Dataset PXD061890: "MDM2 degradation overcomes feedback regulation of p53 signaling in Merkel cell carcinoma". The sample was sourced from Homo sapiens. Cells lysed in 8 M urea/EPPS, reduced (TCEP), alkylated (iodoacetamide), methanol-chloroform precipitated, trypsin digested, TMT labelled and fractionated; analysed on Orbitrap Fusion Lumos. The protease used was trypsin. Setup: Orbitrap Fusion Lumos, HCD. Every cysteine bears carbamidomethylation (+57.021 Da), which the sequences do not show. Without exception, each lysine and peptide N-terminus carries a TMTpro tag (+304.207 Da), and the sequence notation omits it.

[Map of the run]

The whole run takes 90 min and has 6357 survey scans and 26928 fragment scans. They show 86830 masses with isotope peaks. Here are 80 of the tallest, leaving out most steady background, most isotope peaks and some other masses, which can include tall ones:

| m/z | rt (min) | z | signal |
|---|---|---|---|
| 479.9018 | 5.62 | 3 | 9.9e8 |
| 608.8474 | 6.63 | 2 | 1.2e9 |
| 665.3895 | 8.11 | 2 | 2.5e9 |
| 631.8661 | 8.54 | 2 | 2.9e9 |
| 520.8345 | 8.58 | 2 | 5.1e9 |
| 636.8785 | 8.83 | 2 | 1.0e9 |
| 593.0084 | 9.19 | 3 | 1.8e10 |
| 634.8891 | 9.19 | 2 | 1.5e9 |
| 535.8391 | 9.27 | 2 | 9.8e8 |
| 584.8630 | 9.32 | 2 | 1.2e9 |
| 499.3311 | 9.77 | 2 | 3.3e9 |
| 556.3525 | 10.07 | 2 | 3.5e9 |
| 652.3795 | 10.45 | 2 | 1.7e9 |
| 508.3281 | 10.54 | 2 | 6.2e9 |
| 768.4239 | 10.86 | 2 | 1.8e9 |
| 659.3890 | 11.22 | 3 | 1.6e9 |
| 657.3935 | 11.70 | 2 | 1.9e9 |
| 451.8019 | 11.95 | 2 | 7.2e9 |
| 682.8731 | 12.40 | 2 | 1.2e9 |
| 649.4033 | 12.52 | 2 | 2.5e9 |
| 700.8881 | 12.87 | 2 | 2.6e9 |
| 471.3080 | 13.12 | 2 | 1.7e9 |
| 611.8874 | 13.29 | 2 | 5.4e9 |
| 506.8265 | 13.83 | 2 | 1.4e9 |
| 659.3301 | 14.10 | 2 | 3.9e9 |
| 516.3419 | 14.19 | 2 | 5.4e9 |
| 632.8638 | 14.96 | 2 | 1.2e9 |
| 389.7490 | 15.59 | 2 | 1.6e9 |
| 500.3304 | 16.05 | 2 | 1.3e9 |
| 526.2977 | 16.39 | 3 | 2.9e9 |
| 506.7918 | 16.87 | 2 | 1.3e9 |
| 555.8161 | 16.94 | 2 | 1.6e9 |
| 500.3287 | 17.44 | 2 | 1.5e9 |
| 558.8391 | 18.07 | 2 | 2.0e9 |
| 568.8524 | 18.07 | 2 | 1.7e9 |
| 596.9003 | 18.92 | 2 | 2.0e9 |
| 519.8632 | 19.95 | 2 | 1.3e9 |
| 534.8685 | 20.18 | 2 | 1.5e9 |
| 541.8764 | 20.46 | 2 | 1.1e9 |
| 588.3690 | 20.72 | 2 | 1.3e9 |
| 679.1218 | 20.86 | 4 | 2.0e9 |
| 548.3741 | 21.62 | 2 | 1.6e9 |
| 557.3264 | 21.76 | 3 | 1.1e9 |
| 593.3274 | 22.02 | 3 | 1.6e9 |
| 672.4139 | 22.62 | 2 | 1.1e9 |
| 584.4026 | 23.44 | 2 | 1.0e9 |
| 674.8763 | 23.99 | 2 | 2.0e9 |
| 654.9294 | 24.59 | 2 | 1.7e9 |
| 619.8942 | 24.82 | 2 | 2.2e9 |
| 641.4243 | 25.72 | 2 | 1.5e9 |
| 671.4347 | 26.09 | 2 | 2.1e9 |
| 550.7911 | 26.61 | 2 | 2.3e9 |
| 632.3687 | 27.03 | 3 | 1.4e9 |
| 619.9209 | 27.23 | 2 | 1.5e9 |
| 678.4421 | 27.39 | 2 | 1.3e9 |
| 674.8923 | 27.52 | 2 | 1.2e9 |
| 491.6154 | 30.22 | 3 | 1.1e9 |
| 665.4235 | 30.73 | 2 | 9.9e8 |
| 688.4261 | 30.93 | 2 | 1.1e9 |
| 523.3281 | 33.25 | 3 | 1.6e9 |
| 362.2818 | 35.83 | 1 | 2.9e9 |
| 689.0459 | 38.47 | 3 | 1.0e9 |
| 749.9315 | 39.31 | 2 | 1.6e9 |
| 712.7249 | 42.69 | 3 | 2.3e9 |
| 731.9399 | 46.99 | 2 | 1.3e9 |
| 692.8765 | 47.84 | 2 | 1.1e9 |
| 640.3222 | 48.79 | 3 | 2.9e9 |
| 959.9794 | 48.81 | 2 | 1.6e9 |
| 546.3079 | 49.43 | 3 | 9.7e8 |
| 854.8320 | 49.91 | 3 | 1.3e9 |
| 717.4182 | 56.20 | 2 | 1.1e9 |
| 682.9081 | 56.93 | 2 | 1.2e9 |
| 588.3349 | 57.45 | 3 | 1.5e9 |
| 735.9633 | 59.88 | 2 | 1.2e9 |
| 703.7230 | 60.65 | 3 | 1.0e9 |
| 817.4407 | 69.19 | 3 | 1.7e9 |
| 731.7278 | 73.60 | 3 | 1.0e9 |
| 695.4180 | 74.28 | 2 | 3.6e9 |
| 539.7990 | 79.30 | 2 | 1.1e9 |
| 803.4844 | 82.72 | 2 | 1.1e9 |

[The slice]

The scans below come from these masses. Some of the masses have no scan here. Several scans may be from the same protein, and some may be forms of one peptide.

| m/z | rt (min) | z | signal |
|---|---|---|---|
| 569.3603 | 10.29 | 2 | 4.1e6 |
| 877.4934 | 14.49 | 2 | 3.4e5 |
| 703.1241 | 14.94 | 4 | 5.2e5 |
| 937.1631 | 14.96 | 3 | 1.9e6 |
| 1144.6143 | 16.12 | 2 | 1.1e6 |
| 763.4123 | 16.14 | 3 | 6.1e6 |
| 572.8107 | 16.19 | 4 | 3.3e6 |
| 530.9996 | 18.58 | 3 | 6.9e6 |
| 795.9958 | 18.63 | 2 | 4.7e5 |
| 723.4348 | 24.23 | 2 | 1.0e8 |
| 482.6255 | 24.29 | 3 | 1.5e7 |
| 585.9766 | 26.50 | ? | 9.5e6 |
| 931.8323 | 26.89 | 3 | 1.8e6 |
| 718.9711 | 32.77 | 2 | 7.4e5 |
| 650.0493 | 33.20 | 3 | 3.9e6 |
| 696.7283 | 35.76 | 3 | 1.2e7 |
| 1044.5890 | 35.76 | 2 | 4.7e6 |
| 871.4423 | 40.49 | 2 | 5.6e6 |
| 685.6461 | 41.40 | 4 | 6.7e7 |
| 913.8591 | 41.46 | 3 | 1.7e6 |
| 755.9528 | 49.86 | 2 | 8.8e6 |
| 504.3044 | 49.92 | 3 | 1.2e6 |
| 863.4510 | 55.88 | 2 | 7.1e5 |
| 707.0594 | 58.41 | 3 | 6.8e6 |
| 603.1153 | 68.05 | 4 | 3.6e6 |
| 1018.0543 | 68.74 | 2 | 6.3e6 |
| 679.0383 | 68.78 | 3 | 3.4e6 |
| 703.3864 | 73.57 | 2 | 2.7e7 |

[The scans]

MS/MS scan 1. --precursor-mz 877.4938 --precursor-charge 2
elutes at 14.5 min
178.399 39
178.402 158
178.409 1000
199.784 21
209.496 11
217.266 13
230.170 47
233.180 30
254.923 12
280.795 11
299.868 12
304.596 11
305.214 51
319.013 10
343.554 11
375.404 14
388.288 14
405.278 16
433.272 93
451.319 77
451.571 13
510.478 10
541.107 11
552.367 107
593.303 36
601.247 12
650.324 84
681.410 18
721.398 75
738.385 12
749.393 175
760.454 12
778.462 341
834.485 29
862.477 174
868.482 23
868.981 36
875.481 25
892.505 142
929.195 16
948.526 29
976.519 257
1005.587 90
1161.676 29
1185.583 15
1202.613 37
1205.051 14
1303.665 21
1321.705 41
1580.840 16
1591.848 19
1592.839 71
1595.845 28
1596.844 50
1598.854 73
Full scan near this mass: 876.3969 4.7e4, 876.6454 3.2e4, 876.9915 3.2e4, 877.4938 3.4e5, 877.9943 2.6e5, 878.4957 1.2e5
Proposed sequence: QCGVINPETK (confidence 0.99)
Source protein: Ataxin-7-like protein 2 (ATXN7L2, Q5T6C5)
Assignments: 451.319 y(1); 552.367 y(2); 681.410 y(3); 778.462 y(4); 892.505 y(5); 1005.587 y(6); 1161.676 y(8); 1321.705 y(9); 433.272 b(1); 593.303 b(2); 650.324 b(3); 749.393 b(4); 862.477 b(5); 976.519 b(6); 1202.613 b(8); 1303.665 b(9); 760.454 y(4)-H2O; 875.481 y(5)-NH3; 1185.583 b(8)-NH3; 405.278 a(1); 721.398 a(4); 834.485 a(5); 948.526 a(6); 868.482 prec-H2O²⁺; 868.981 prec-NH3²⁺; 305.214 tag ion

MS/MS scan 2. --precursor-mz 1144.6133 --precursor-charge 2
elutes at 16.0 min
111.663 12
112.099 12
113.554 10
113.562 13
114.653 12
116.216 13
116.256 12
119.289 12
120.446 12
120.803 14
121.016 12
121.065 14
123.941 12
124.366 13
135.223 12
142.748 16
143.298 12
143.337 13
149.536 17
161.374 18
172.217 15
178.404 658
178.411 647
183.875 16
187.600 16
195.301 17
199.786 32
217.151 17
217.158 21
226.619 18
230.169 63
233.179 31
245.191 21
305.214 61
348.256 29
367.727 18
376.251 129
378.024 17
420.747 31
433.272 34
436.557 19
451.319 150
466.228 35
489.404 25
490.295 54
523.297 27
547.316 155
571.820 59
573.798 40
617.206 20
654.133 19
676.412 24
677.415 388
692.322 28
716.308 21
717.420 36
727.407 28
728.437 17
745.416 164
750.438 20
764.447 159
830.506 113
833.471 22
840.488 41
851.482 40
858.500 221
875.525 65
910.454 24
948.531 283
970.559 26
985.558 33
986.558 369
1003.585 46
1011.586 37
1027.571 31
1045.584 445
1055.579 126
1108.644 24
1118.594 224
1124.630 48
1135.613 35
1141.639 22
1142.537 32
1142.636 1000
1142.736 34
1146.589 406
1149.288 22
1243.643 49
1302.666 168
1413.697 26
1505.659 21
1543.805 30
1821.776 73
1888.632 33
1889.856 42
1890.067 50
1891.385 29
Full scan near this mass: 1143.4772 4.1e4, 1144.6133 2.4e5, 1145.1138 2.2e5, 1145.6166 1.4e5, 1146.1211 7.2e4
Proposed sequence: AGGGPTLQCPPPSSPEK (confidence 0.99)
Source protein: Membrane-bound acylglycerophosphatidylinositol O-acyltransferase MBOAT7 (MBOAT7, Q96N66)
Assignments: 451.319 y(1); 677.415 y(3); 764.447 y(4); 851.482 y(5); 948.531 y(6); 1045.584 y(7); 1142.636 y(8); 571.820 y(8)²⁺; 1302.666 y(9); 1543.805 y(11); 376.251 b(1); 433.272 b(2); 490.295 b(3); 547.316 b(4); 745.416 b(6); 858.500 b(7); 986.558 b(8); 1146.589 b(9); 1243.643 b(10); 833.471 y(5)-H2O; 1027.571 y(7)-H2O; 1124.630 y(8)-H2O; 1413.697 y(10)-NH3; 727.407 b(6)-H2O; 840.488 b(7)-H2O; 348.256 a(1); 717.420 a(6); 830.506 a(7); 1118.594 a(9); 1135.613 prec-H2O²⁺; 466.228 internal PPPSS; 305.214 tag ion

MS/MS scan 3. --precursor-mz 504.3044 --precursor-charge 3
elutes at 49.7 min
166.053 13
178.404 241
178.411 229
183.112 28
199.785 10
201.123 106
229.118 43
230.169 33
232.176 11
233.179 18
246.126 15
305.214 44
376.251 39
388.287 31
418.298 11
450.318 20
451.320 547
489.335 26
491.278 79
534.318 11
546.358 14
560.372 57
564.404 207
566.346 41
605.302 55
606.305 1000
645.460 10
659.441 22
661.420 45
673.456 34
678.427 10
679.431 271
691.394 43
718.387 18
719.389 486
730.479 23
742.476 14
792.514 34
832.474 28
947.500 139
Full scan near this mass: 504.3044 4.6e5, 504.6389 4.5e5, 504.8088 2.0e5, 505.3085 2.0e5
Proposed sequence: ADDILDLK (confidence 0.99)
Source protein: Conserved oligomeric Golgi complex subunit 4 (COG4, Q9H9E3)
Assignments: 451.320 y(1); 564.404 y(2); 679.431 y(3); 792.514 y(4); 376.251 b(1); 491.278 b(2); 606.305 b(3); 719.389 b(4); 832.474 b(5); 947.500 b(6); 661.420 y(3)-H2O; 691.394 a(4); 201.123 internal DI-CO; 229.118 internal DI; 305.214 tag ion

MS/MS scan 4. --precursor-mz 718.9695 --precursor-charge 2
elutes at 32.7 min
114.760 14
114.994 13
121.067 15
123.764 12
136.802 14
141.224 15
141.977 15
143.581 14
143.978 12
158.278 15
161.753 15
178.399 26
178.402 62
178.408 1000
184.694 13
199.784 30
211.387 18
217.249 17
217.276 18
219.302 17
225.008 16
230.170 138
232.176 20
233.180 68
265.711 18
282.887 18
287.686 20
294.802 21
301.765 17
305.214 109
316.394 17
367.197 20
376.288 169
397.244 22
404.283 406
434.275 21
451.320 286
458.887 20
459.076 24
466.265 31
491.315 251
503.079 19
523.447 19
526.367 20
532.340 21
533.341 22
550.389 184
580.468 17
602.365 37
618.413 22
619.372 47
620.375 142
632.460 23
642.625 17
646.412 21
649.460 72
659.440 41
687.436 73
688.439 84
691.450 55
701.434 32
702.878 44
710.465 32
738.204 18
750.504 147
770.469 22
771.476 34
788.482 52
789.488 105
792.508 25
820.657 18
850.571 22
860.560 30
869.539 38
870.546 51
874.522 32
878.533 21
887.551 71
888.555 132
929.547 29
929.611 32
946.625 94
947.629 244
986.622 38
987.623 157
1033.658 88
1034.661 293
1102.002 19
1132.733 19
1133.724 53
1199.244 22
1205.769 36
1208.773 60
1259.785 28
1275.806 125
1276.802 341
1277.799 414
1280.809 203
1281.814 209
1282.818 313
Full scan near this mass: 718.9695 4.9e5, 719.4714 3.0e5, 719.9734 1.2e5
Proposed sequence: VSPVTVVK (confidence 0.99)
Source protein: Lysoplasmalogenase TMEM86A (TMEM86A, Q8N2M4)
Assignments: 451.320 y(1); 550.389 y(2); 649.460 y(3); 750.504 y(4); 946.625 y(6); 1033.658 y(7); 404.283 b(1); 491.315 b(2); 687.436 b(4); 788.482 b(5); 887.551 b(6); 986.622 b(7); 770.469 b(5)-H2O; 869.539 b(6)-H2O; 376.288 a(1); 659.440 a(4); 397.244 internal PVTV; 305.214 tag ion

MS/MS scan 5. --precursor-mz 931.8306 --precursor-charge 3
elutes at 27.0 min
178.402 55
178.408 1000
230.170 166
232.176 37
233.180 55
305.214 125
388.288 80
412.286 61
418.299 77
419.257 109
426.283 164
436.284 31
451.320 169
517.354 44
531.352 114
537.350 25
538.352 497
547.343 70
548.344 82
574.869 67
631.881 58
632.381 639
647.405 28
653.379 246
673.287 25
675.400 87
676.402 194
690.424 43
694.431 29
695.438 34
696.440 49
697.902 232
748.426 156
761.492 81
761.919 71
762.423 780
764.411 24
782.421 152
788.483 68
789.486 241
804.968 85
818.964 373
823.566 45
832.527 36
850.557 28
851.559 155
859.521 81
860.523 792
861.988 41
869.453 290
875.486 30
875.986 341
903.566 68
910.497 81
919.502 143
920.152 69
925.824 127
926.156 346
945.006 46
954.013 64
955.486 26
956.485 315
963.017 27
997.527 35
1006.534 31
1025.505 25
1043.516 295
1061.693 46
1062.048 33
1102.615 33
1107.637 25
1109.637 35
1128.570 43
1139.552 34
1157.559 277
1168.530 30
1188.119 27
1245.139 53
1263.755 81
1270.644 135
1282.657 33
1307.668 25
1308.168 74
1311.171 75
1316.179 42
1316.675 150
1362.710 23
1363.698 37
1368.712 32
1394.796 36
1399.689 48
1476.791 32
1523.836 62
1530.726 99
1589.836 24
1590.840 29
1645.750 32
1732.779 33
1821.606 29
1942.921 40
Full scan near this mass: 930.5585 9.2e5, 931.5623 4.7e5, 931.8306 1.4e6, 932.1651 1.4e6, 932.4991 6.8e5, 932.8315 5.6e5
Proposed sequence: NKPLSDMELNSSSEDSK (confidence 0.99)
Source protein: Zinc finger protein 609 (ZNF609, O15014)
Assignments: 451.320 y(1); 538.352 y(2); 653.379 y(3); 782.421 y(4); 869.453 y(5); 956.485 y(6); 1043.516 y(7); 1157.559 y(8); 1270.644 y(9); 1399.689 y(10); 1530.726 y(11); 1645.750 y(12); 1732.779 y(13); 1942.921 y(15); 1188.119 y(16)²⁺; 419.257 b(1); 851.559 b(2); 426.283 b(2)²⁺; 1061.693 b(4); 531.352 b(4)²⁺; 574.869 b(5)²⁺; 1263.755 b(6); 632.381 b(6)²⁺; 1394.796 b(7); 697.902 b(7)²⁺; 1523.836 b(8); 762.423 b(8)²⁺; 818.964 b(9)²⁺; 875.986 b(10)²⁺; 919.502 b(11)²⁺; 963.017 b(12)²⁺; 1006.534 b(13)²⁺; 1128.570 b(15)²⁺; 764.411 y(4)-H2O; 1025.505 y(7)-H2O; 1139.552 y(8)-H2O; 910.497 b(11)-H2O²⁺; 954.013 b(12)-H2O²⁺; 997.527 b(13)-H2O²⁺; 1062.048 b(14)-H2O²⁺; 823.566 a(2); 925.824 prec-H2O³⁺; 926.156 prec-NH3³⁺; 673.287 internal PLSDME; 305.214 tag ion

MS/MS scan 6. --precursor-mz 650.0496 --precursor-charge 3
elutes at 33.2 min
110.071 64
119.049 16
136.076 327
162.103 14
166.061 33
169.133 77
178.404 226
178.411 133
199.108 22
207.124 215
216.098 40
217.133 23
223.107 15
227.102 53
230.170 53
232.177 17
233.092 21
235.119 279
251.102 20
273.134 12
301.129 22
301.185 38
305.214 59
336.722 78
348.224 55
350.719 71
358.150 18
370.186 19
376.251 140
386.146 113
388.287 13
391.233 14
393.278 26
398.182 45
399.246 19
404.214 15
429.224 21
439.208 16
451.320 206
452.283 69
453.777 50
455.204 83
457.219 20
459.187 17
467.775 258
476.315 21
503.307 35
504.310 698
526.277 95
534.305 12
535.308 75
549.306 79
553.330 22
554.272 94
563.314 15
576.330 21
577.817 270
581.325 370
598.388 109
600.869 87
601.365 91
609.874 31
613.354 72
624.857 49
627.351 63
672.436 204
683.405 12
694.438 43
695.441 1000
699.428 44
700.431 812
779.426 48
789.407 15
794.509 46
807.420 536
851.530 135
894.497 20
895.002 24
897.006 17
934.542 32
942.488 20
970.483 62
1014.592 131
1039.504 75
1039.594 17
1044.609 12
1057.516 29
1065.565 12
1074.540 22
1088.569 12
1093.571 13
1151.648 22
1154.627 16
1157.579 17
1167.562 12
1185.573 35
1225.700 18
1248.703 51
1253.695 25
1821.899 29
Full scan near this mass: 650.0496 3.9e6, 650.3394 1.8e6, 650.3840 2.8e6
Proposed sequence: AQPVPHYGVPFK (confidence 0.99)
Source protein: Targeting protein for Xklp2 (TPX2, Q9ULW0)
Assignments: 451.320 y(1); 598.388 y(2); 695.441 y(3); 348.224 y(3)²⁺; 794.509 y(4); 851.530 y(5); 1014.592 y(6); 1151.648 y(7); 576.330 y(7)²⁺; 1248.703 y(8); 624.857 y(8)²⁺; 376.251 b(1); 504.310 b(2); 601.365 b(3); 700.431 b(4); 934.542 b(6); 467.775 b(6)²⁺; 549.306 b(7)²⁺; 1154.627 b(8); 577.817 b(8)²⁺; 1253.695 b(9); 627.351 b(9)²⁺; 683.405 b(4)-NH3; 476.315 a(2); 672.436 a(4); 1225.700 a(9); 207.124 internal PH-CO; 235.119 internal PH; 273.134 internal HY-CO; 301.129 internal HY; 358.150 internal HYG; 398.182 internal PHY; 455.204 internal PHYG; 457.219 internal HYGV; 554.272 internal PHYGV; 110.071 imm H; 136.076 imm Y; 305.214 tag ion

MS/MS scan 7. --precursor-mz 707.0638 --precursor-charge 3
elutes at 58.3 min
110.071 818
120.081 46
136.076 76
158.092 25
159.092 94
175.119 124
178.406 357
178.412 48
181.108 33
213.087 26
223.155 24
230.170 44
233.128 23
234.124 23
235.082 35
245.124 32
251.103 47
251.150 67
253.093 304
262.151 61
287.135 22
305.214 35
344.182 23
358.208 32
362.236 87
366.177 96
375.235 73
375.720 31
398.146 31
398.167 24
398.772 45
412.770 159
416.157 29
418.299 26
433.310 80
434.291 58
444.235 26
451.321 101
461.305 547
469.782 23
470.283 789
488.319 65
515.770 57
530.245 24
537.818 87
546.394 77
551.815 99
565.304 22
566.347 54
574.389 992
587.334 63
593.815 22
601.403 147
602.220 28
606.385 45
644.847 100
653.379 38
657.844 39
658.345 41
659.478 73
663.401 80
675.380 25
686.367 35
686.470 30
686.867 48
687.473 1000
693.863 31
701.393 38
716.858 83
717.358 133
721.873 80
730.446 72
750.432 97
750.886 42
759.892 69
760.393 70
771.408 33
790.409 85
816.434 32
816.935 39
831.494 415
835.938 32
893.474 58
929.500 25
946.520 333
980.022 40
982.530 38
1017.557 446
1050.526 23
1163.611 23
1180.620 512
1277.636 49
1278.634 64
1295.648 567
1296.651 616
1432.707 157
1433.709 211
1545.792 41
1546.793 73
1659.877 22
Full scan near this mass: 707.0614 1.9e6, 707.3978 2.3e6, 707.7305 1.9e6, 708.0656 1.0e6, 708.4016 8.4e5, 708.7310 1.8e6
Proposed sequence: GVILHDYADTELLLSR (confidence 0.99)
Source protein: [F-actin]-monooxygenase MICAL3 (MICAL3, Q7RTP6)
Assignments: 175.119 y(1); 262.151 y(2); 375.235 y(3); 488.319 y(4); 601.403 y(5); 730.446 y(6); 831.494 y(7); 946.520 y(8); 1017.557 y(9); 1180.620 y(10); 1295.648 y(11); 1432.707 y(12); 716.858 y(12)²⁺; 1545.792 y(13); 362.236 b(1); 461.305 b(2); 574.389 b(3); 687.473 b(4); 412.770 b(5)²⁺; 470.283 b(6)²⁺; 551.815 b(7)²⁺; 587.334 b(8)²⁺; 644.847 b(9)²⁺; 759.892 b(11)²⁺; 816.434 b(12)²⁺; 158.092 y(1)-NH3; 245.124 y(2)-NH3; 358.208 y(3)-NH3; 1277.636 y(11)-H2O; 686.367 b(10)-H2O²⁺; 750.886 b(11)-H2O²⁺; 433.310 a(2); 546.394 a(3); 659.478 a(4); 701.393 prec-NH3³⁺; 223.155 internal LH-CO; 251.150 internal LH; 253.093 internal HD; 344.182 internal TEL; 366.177 internal LHD; 416.157 internal HDY; 110.071 imm H; 136.076 imm Y; 305.214 tag ion; 686.867 b(10)-H2O²⁺+i; 717.358 y(12)²⁺+i; 760.393 b(11)²⁺+i; 816.935 b(12)²⁺+i; 1278.634 y(11)-H2O+i; 1296.651 y(11)+i; 1433.709 y(12)+i; 1546.793 y(13)+i

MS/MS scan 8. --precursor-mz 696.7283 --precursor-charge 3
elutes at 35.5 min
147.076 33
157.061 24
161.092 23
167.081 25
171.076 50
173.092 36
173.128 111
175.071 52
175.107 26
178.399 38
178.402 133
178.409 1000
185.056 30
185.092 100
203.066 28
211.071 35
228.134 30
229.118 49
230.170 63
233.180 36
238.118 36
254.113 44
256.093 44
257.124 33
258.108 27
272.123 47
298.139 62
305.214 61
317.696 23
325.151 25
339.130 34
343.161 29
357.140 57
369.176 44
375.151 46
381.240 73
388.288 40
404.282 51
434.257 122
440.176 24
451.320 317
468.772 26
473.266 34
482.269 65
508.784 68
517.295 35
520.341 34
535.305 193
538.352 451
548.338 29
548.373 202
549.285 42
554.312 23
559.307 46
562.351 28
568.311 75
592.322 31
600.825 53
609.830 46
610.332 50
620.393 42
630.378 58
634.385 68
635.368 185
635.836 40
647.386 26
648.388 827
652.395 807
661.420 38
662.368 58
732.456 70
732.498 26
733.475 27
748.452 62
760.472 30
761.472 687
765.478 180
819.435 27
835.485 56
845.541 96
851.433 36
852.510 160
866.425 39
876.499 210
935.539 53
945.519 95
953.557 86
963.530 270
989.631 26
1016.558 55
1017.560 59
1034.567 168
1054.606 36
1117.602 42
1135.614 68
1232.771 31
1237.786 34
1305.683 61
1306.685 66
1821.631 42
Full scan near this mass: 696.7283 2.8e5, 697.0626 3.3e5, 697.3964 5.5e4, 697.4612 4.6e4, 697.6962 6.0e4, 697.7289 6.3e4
Proposed sequence: ETLLN(deam)SATTSLNSK (confidence 0.99)
Source protein: T-complex protein 1 subunit delta (CCT4, P50991)
Assignments: 451.320 y(1); 538.352 y(2); 652.395 y(3); 765.478 y(4); 852.510 y(5); 953.557 y(6); 1054.606 y(7); 434.257 b(1); 535.305 b(2); 648.388 b(3); 761.472 b(4); 876.499 b(5); 963.530 b(6); 1034.567 b(7); 1135.614 b(8); 520.341 y(2)-H2O; 634.385 y(3)-H2O; 635.368 y(3)-NH3; 317.696 y(3)-H2O²⁺; 748.452 y(4)-NH3; 835.485 y(5)-NH3; 935.539 y(6)-H2O; 468.772 y(6)-NH3²⁺; 517.295 b(2)-H2O; 630.378 b(3)-H2O; 945.519 b(6)-H2O; 1016.558 b(7)-H2O; 1117.602 b(8)-H2O; 1305.683 b(10)-H2O; 620.393 a(3); 733.475 a(4); 173.092 internal AT; 175.071 internal N(deam)S-CO; 185.056 internal N(deam)S-H2O; 203.066 internal N(deam)S; 228.134 internal LN; 229.118 internal LN(deam); 375.151 internal N(deam)SAT; 305.214 tag ion; 1017.560 b(7)-H2O+i; 1306.685 b(10)-H2O+i

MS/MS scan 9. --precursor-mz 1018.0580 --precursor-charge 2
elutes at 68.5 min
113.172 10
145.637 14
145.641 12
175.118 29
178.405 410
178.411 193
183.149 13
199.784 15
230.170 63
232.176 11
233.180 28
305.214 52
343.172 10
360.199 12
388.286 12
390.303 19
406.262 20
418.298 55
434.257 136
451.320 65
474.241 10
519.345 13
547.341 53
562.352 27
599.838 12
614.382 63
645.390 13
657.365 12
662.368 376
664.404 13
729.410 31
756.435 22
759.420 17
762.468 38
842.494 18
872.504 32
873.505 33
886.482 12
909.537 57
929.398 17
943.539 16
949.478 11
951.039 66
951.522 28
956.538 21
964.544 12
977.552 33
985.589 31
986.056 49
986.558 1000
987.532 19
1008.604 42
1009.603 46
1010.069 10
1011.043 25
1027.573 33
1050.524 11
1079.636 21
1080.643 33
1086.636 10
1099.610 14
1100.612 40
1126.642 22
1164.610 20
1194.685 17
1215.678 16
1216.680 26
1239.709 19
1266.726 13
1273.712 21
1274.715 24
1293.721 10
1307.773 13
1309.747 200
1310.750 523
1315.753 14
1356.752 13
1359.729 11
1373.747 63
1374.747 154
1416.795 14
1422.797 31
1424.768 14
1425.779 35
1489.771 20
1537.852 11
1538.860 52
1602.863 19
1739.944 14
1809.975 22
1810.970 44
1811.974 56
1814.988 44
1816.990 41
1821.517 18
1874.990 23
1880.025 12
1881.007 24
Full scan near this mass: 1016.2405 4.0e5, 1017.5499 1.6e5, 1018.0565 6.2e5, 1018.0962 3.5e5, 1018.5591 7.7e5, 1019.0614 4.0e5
Proposed sequence: ELDPILTEVTLM(ox)NAR (confidence 0.99)
Source protein: Conserved oligomeric Golgi complex subunit 4 (COG4, Q9H9E3)
Assignments: 175.118 y(1); 360.199 y(3); 949.478 y(8); 1050.524 y(9); 1373.747 y(12); 434.257 b(1); 547.341 b(2); 662.368 b(3); 759.420 b(4); 872.504 b(5); 985.589 b(6); 1086.636 b(7); 1215.678 b(8); 343.172 y(3)-NH3; 657.365 y(6)-CH4SO; 756.435 y(7)-CH4SO; 1099.610 y(10)-CH4SO; 1309.747 y(12)-CH4SO; 1424.768 y(13)-CH4SO; 1537.852 y(14)-CH4SO; 406.262 a(1); 519.345 a(2); 986.056 prec-CH4SO²⁺; 305.214 tag ion; 873.505 b(5)+i

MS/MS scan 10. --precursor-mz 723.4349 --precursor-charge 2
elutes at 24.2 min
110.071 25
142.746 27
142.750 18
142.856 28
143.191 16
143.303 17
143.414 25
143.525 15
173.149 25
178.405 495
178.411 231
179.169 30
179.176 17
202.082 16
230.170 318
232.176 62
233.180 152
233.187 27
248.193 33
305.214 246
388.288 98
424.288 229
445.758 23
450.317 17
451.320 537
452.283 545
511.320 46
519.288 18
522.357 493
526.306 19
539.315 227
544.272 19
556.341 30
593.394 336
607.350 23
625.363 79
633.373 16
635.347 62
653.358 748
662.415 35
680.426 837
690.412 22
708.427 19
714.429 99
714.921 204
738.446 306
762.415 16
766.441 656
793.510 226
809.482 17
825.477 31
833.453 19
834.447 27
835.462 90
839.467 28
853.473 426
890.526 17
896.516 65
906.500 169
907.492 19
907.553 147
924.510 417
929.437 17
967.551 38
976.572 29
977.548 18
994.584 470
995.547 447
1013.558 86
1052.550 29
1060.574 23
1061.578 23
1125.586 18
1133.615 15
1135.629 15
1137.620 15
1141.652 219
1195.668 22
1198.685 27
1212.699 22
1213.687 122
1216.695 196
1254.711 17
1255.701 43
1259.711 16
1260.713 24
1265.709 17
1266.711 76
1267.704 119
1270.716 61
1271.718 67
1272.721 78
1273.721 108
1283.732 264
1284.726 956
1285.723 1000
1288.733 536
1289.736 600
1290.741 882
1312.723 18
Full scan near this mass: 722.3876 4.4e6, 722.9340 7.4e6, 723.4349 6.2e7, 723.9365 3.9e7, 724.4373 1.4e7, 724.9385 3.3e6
Proposed sequence: FSNISAAK (confidence 0.99)
Source protein: T-complex protein 1 subunit delta (CCT4, P50991) (or a close relative)
Assignments: 451.320 y(1); 522.357 y(2); 593.394 y(3); 680.426 y(4); 793.510 y(5); 907.553 y(6); 994.584 y(7); 452.283 b(1); 539.315 b(2); 653.358 b(3); 766.441 b(4); 853.473 b(5); 924.510 b(6); 995.547 b(7); 662.415 y(4)-H2O; 890.526 y(6)-NH3; 976.572 y(7)-H2O; 635.347 b(3)-H2O; 835.462 b(5)-H2O; 906.500 b(6)-H2O; 907.492 b(6)-NH3; 424.288 a(1); 511.320 a(2); 625.363 a(3); 738.446 a(4); 825.477 a(5); 896.516 a(6); 967.551 a(7); 714.429 prec-H2O²⁺; 714.921 prec-NH3²⁺; 202.082 internal SN; 305.214 tag ion

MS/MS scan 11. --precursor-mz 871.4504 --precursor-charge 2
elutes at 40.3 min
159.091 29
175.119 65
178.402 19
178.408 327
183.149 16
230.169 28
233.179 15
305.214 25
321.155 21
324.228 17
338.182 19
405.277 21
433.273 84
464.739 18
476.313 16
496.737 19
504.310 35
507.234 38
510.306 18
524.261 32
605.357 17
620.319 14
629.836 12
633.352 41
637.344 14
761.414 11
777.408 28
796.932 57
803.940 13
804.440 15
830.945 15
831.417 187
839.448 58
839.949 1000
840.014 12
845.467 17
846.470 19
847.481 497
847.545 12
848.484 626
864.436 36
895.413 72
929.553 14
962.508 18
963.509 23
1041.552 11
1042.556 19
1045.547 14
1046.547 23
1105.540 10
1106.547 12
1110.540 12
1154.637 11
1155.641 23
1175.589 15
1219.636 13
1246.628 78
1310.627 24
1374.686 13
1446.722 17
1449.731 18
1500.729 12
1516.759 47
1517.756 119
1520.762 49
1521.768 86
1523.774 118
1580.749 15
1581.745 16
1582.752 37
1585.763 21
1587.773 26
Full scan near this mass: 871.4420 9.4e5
Proposed sequence: QAEM(ox)DPILWYR (confidence 0.99)
Source protein: Zinc finger protein 609 (ZNF609, O15014)
Assignments: 175.119 y(1); 338.182 y(2); 524.261 y(3); 637.344 y(4); 847.481 y(6); 962.508 y(7); 433.273 b(1); 504.310 b(2); 633.352 b(3); 895.413 b(5); 321.155 y(2)-NH3; 507.234 y(3)-NH3; 620.319 y(4)-NH3; 1045.547 y(8)-CH4SO; 831.417 b(5)-CH4SO; 1041.552 b(7)-CH4SO; 1154.637 b(8)-CH4SO; 405.277 a(1); 476.313 a(2); 605.357 a(3); 839.448 prec-CH4SO²⁺; 324.228 internal PIL; 510.306 internal PILW; 159.091 imm W; 305.214 tag ion

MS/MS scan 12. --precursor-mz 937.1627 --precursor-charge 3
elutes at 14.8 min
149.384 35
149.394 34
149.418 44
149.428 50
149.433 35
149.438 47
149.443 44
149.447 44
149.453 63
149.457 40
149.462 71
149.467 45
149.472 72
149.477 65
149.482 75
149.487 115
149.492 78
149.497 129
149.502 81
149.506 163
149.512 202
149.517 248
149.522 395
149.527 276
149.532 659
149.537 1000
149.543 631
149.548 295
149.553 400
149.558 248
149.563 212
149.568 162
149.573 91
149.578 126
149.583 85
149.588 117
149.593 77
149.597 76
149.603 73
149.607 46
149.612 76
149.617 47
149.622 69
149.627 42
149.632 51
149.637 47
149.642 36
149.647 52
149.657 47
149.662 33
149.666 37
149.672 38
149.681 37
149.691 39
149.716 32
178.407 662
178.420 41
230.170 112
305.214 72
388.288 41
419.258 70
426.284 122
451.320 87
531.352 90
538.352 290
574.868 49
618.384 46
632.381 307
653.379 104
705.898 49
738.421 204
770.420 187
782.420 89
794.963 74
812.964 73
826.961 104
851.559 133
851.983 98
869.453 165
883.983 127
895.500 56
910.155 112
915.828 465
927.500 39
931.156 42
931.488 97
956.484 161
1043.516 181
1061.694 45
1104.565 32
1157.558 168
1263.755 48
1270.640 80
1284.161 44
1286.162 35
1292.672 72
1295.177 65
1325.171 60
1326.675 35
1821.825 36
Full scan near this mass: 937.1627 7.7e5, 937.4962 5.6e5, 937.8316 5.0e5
Compared with scan 5, the neutral mass is about 16.00 Da heavier. Shared peaks include that scan's y(2), y(3), y(4), y(5), y(6), y(7), y(8) and y(9). Moved by the same mass, divided by the ion's charge: that scan's b(7)²⁺ to 705.898, b(8)²⁺ to 770.420, b(9)²⁺ to 826.961, b(10)²⁺ to 883.983, b(11)²⁺ to 927.500.
Proposed sequence: NKPLSDM(ox)ELNSSSEDSK (confidence 0.99)
Source protein: Zinc finger protein 609 (ZNF609, O15014)
Assignments: 451.320 y(1); 538.352 y(2); 653.379 y(3); 782.420 y(4); 869.453 y(5); 956.484 y(6); 1043.516 y(7); 1157.558 y(8); 1270.640 y(9); 419.258 b(1); 851.559 b(2); 426.284 b(2)²⁺; 1061.694 b(4); 531.352 b(4)²⁺; 574.868 b(5)²⁺; 1263.755 b(6); 632.381 b(6)²⁺; 705.898 b(7)²⁺; 770.420 b(8)²⁺; 826.961 b(9)²⁺; 883.983 b(10)²⁺; 927.500 b(11)²⁺; 915.828 prec-CH4SO³⁺; 931.156 prec-H2O³⁺; 931.488 prec-NH3³⁺; 305.214 tag ion

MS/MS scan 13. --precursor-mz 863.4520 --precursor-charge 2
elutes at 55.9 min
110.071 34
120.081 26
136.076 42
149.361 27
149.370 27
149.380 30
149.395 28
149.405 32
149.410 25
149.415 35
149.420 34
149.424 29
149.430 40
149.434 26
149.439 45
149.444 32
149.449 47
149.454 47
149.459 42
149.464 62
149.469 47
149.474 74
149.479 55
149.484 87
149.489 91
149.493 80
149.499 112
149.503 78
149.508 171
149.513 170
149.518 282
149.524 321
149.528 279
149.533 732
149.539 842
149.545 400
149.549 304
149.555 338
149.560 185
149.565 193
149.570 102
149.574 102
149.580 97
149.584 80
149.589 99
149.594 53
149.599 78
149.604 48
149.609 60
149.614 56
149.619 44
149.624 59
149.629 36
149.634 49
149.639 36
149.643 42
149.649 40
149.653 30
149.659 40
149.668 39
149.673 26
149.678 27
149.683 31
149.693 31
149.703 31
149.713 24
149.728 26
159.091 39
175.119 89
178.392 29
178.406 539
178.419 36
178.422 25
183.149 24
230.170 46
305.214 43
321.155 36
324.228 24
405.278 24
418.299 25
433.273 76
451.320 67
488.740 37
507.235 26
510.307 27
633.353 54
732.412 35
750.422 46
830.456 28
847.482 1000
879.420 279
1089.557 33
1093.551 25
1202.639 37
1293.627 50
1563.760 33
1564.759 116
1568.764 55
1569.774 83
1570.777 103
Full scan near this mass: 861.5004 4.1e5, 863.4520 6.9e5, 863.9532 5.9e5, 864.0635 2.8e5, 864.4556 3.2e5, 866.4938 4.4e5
Against scan 11, the neutral mass is about 16.00 Da lighter. Recurring here: scan 11's b(1), b(3), y(1) and y(6). Moved by the same mass: that scan's b(5) to 879.420.
Proposed sequence: QAEMDPILWYR (confidence 0.99)
Source protein: Zinc finger protein 609 (ZNF609, O15014)
Assignments: 175.119 y(1); 750.422 y(5); 847.482 y(6); 1093.551 y(8); 1293.627 y(10); 433.273 b(1); 633.353 b(3); 879.420 b(5); 1089.557 b(7); 1202.639 b(8); 321.155 y(2)-NH3; 507.235 y(3)-NH3; 830.456 y(6)-NH3; 405.278 a(1); 136.076 imm Y; 159.091 imm W; 305.214 tag ion

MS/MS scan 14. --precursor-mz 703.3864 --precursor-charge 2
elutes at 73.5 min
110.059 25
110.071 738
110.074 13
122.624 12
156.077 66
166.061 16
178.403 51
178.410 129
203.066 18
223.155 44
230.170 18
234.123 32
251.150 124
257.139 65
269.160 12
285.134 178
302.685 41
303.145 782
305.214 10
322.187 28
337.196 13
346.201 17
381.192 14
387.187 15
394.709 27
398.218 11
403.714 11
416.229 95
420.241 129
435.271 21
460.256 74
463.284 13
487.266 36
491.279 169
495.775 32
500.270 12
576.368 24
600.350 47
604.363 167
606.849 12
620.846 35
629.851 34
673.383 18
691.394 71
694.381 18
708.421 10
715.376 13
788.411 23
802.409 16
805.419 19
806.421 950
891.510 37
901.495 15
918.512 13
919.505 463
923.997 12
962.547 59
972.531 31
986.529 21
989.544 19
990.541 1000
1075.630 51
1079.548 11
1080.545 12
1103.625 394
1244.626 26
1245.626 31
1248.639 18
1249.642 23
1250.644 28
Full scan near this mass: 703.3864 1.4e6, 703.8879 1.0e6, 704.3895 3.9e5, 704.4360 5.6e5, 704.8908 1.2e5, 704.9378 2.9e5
Proposed sequence: DALSDLALHF (confidence 0.99)
Source protein: T-complex protein 1 subunit delta (CCT4, P50991)
Assignments: 303.145 y(2); 416.229 y(3); 487.266 y(4); 600.350 y(5); 715.376 y(6); 802.409 y(7); 986.529 y(9); 420.241 b(1); 491.279 b(2); 604.363 b(3); 691.394 b(4); 806.421 b(5); 919.505 b(6); 990.541 b(7); 1103.625 b(8); 620.846 b(9)²⁺; 285.134 y(2)-H2O; 398.218 y(3)-H2O; 673.383 b(4)-H2O; 788.411 b(5)-H2O; 901.495 b(6)-H2O; 972.531 b(7)-H2O; 463.284 a(2); 576.368 a(3); 891.510 a(6); 962.547 a(7); 1075.630 a(8); 694.381 prec-H2O²⁺; 203.066 internal SD; 223.155 internal LH-CO; 251.150 internal LH; 322.187 internal ALH; 387.187 internal ALSD; 435.271 internal LALH; 110.071 imm H; 305.214 tag ion

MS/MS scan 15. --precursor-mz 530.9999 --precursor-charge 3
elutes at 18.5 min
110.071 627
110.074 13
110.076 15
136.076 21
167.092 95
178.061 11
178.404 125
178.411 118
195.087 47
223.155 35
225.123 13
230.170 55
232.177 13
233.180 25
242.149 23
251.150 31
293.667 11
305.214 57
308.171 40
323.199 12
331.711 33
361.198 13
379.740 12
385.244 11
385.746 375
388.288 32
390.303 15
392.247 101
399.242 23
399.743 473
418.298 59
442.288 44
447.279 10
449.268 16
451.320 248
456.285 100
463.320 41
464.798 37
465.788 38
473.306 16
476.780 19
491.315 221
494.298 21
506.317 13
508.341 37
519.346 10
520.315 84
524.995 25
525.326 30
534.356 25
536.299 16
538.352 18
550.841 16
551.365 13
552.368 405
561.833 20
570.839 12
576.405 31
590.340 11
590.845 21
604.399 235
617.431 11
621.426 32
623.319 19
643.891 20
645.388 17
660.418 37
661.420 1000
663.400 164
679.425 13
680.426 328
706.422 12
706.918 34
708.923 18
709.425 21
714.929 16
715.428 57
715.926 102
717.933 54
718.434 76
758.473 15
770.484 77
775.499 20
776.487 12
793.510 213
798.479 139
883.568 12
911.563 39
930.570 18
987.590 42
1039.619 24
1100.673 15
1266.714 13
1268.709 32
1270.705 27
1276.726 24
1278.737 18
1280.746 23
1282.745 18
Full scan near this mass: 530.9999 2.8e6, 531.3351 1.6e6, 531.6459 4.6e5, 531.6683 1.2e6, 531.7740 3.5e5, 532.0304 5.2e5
Proposed sequence: SVIGHLQTK (confidence 0.99)
Source protein: Isocitrate dehydrogenase [NAD] subunit beta, mitochondrial (IDH3B, O43837)
Assignments: 451.320 y(1); 552.368 y(2); 680.426 y(3); 793.510 y(4); 930.570 y(5); 465.788 y(5)²⁺; 987.590 y(6); 494.298 y(6)²⁺; 1100.673 y(7); 550.841 y(7)²⁺; 392.247 b(1); 491.315 b(2); 604.399 b(3); 661.420 b(4); 798.479 b(5); 399.743 b(5)²⁺; 911.563 b(6); 456.285 b(6)²⁺; 1039.619 b(7); 520.315 b(7)²⁺; 570.839 b(8)²⁺; 534.356 y(2)-H2O; 663.400 y(3)-NH3; 331.711 y(3)-H2O²⁺; 775.499 y(4)-H2O; 776.487 y(4)-NH3; 473.306 b(2)-H2O; 447.279 b(6)-H2O²⁺; 561.833 b(8)-H2O²⁺; 463.320 a(2); 576.405 a(3); 770.484 a(5); 883.568 a(6); 524.995 prec-H2O³⁺; 525.326 prec-NH3³⁺; 167.092 internal GH-CO; 195.087 internal GH; 223.155 internal HL-CO; 242.149 internal LQ; 251.150 internal HL; 308.171 internal IGH; 110.071 imm H; 305.214 tag ion

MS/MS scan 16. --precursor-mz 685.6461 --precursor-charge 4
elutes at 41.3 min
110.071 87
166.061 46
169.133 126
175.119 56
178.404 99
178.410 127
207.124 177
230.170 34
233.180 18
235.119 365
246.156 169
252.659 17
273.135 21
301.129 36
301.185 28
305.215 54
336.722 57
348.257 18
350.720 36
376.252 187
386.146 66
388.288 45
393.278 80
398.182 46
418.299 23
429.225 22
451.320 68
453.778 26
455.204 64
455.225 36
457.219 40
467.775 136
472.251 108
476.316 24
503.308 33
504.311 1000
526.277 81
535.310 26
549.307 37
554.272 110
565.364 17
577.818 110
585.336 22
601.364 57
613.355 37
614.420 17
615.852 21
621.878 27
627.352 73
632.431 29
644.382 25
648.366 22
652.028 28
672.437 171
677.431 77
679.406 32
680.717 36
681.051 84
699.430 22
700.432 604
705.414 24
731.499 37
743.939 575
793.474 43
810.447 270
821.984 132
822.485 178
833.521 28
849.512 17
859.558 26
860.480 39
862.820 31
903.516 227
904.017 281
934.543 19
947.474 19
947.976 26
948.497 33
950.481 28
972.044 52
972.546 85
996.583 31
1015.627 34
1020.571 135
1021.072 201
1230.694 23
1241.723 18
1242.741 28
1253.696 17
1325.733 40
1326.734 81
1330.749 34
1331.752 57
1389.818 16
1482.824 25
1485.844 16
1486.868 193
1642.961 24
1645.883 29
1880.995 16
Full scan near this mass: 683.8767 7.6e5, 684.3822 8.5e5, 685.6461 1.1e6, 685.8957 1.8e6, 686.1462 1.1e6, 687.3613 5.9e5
Against scan 6, this peptide measures about 791.43 Da heavier. The peaks in common include scan 6's b(3), b(4), b(6), b(6)²⁺, b(7)²⁺, b(8)²⁺, b(9) and b(9)²⁺. Shifted by that mass, divided by the ion's charge: scan 6's y(1) to 1242.741 (y(8) here), y(2) to 1389.818 (y(9) here), y(3) to 1486.868 (y(10) here), y(3)²⁺ to 743.939 (y(10)²⁺ here), y(5) to 1642.961 (y(12) here).
Proposed sequence: AQPVPHYGVPFKPQIPEAR (confidence 0.99)
Source protein: Targeting protein for Xklp2 (TPX2, Q9ULW0)
Assignments: 175.119 y(1); 246.156 y(2); 472.251 y(4); 585.336 y(5); 810.447 y(7); 1242.741 y(8); 621.878 y(8)²⁺; 1389.818 y(9); 1486.868 y(10); 743.939 y(10)²⁺; 793.474 y(11)²⁺; 1642.961 y(12); 821.984 y(12)²⁺; 903.516 y(13)²⁺; 972.044 y(14)²⁺; 648.366 y(14)³⁺; 1020.571 y(15)²⁺; 680.717 y(15)³⁺; 376.252 b(1); 504.311 b(2); 601.364 b(3); 700.432 b(4); 934.543 b(6); 467.775 b(6)²⁺; 549.307 b(7)²⁺; 577.818 b(8)²⁺; 1253.696 b(9); 627.352 b(9)²⁺; 455.225 y(4)-NH3; 348.257 a(1); 476.316 a(2); 672.437 a(4); 207.124 internal PH-CO; 235.119 internal PH; 273.135 internal HY-CO; 301.129 internal HY; 398.182 internal PHY; 455.204 internal PHYG; 457.219 internal HYGV; 554.272 internal PHYGV; 677.431 internal PFK; 1015.627 internal PFKPQI; 110.071 imm H; 305.215 tag ion; 681.051 y(15)³⁺+i; 822.485 y(12)²⁺+i; 904.017 y(13)²⁺+i; 972.546 y(14)²⁺+i; 1021.072 y(15)²⁺+i

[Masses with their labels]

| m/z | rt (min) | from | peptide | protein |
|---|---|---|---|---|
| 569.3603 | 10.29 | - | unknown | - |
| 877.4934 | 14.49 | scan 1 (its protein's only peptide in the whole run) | QCGVINPETK | ATXN7L2 (rests on one peptide) |
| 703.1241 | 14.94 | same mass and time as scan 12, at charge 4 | NKPLSDM(ox)ELNSSSEDSK | ZNF609 |
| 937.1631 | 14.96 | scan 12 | NKPLSDM(ox)ELNSSSEDSK | ZNF609 |
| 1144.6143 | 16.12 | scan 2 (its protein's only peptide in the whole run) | AGGGPTLQCPPPSSPEK | MBOAT7 (rests on one peptide) |
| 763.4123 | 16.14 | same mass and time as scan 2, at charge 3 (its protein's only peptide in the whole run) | AGGGPTLQCPPPSSPEK | MBOAT7 (rests on one peptide) |
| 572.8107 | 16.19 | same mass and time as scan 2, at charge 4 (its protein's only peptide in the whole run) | AGGGPTLQCPPPSSPEK | MBOAT7 (rests on one peptide) |
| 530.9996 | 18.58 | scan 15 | SVIGHLQTK | IDH3B |
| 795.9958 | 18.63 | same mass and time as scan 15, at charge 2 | SVIGHLQTK | IDH3B |
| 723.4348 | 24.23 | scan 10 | FSNISAAK | CCT4 (or a close relative) |
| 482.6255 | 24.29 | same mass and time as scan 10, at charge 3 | FSNISAAK | CCT4 (or a close relative) |
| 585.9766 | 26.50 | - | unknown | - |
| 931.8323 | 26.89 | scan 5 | NKPLSDMELNSSSEDSK | ZNF609 |
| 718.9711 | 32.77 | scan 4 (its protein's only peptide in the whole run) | VSPVTVVK | TMEM86A (rests on one peptide) |
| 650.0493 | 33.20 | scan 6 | AQPVPHYGVPFK | TPX2 |
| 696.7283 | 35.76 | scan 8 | ETLLN(deam)SATTSLNSK | CCT4 |
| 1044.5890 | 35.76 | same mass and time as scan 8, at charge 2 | ETLLN(deam)SATTSLNSK | CCT4 |
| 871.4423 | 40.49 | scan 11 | QAEM(ox)DPILWYR | ZNF609 |
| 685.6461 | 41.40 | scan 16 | AQPVPHYGVPFKPQIPEAR | TPX2 |
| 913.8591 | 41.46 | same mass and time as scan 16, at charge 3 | AQPVPHYGVPFKPQIPEAR | TPX2 |
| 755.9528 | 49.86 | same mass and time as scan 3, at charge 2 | ADDILDLK | COG4 |
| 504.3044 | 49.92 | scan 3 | ADDILDLK | COG4 |
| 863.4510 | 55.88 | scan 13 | QAEMDPILWYR | ZNF609 |
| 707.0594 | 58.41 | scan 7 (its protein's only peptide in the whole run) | GVILHDYADTELLLSR | MICAL3 (rests on one peptide) |
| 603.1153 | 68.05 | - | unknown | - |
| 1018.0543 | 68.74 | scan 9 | ELDPILTEVTLM(ox)NAR | COG4 |
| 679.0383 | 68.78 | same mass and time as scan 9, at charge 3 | ELDPILTEVTLM(ox)NAR | COG4 |
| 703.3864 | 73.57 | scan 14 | DALSDLALHF | CCT4 |

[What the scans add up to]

- Scans 3 and 9: 2 peptides of Conserved oligomeric Golgi complex subunit 4 (COG4, Q9H9E3). These scans cover residues 129-136 and 351-365 of its 785 residues.
- Scans 5, 11, 12 and 13: 2 peptides of Zinc finger protein 609 (ZNF609, O15014). These scans cover residues 442-458 and 1123-1133 of its 1411 residues.
- Scans 6 and 16: 2 peptides of Targeting protein for Xklp2 (TPX2, Q9ULW0). These scans cover residues 513-531 of its 747 residues.
- Scans 8, 10 and 14: 3 peptides of T-complex protein 1 subunit delta (CCT4, P50991). These scans cover residues 35-42, 161-174 and 307-316 of its 539 residues. 1 of the peptides could also come from a close relative.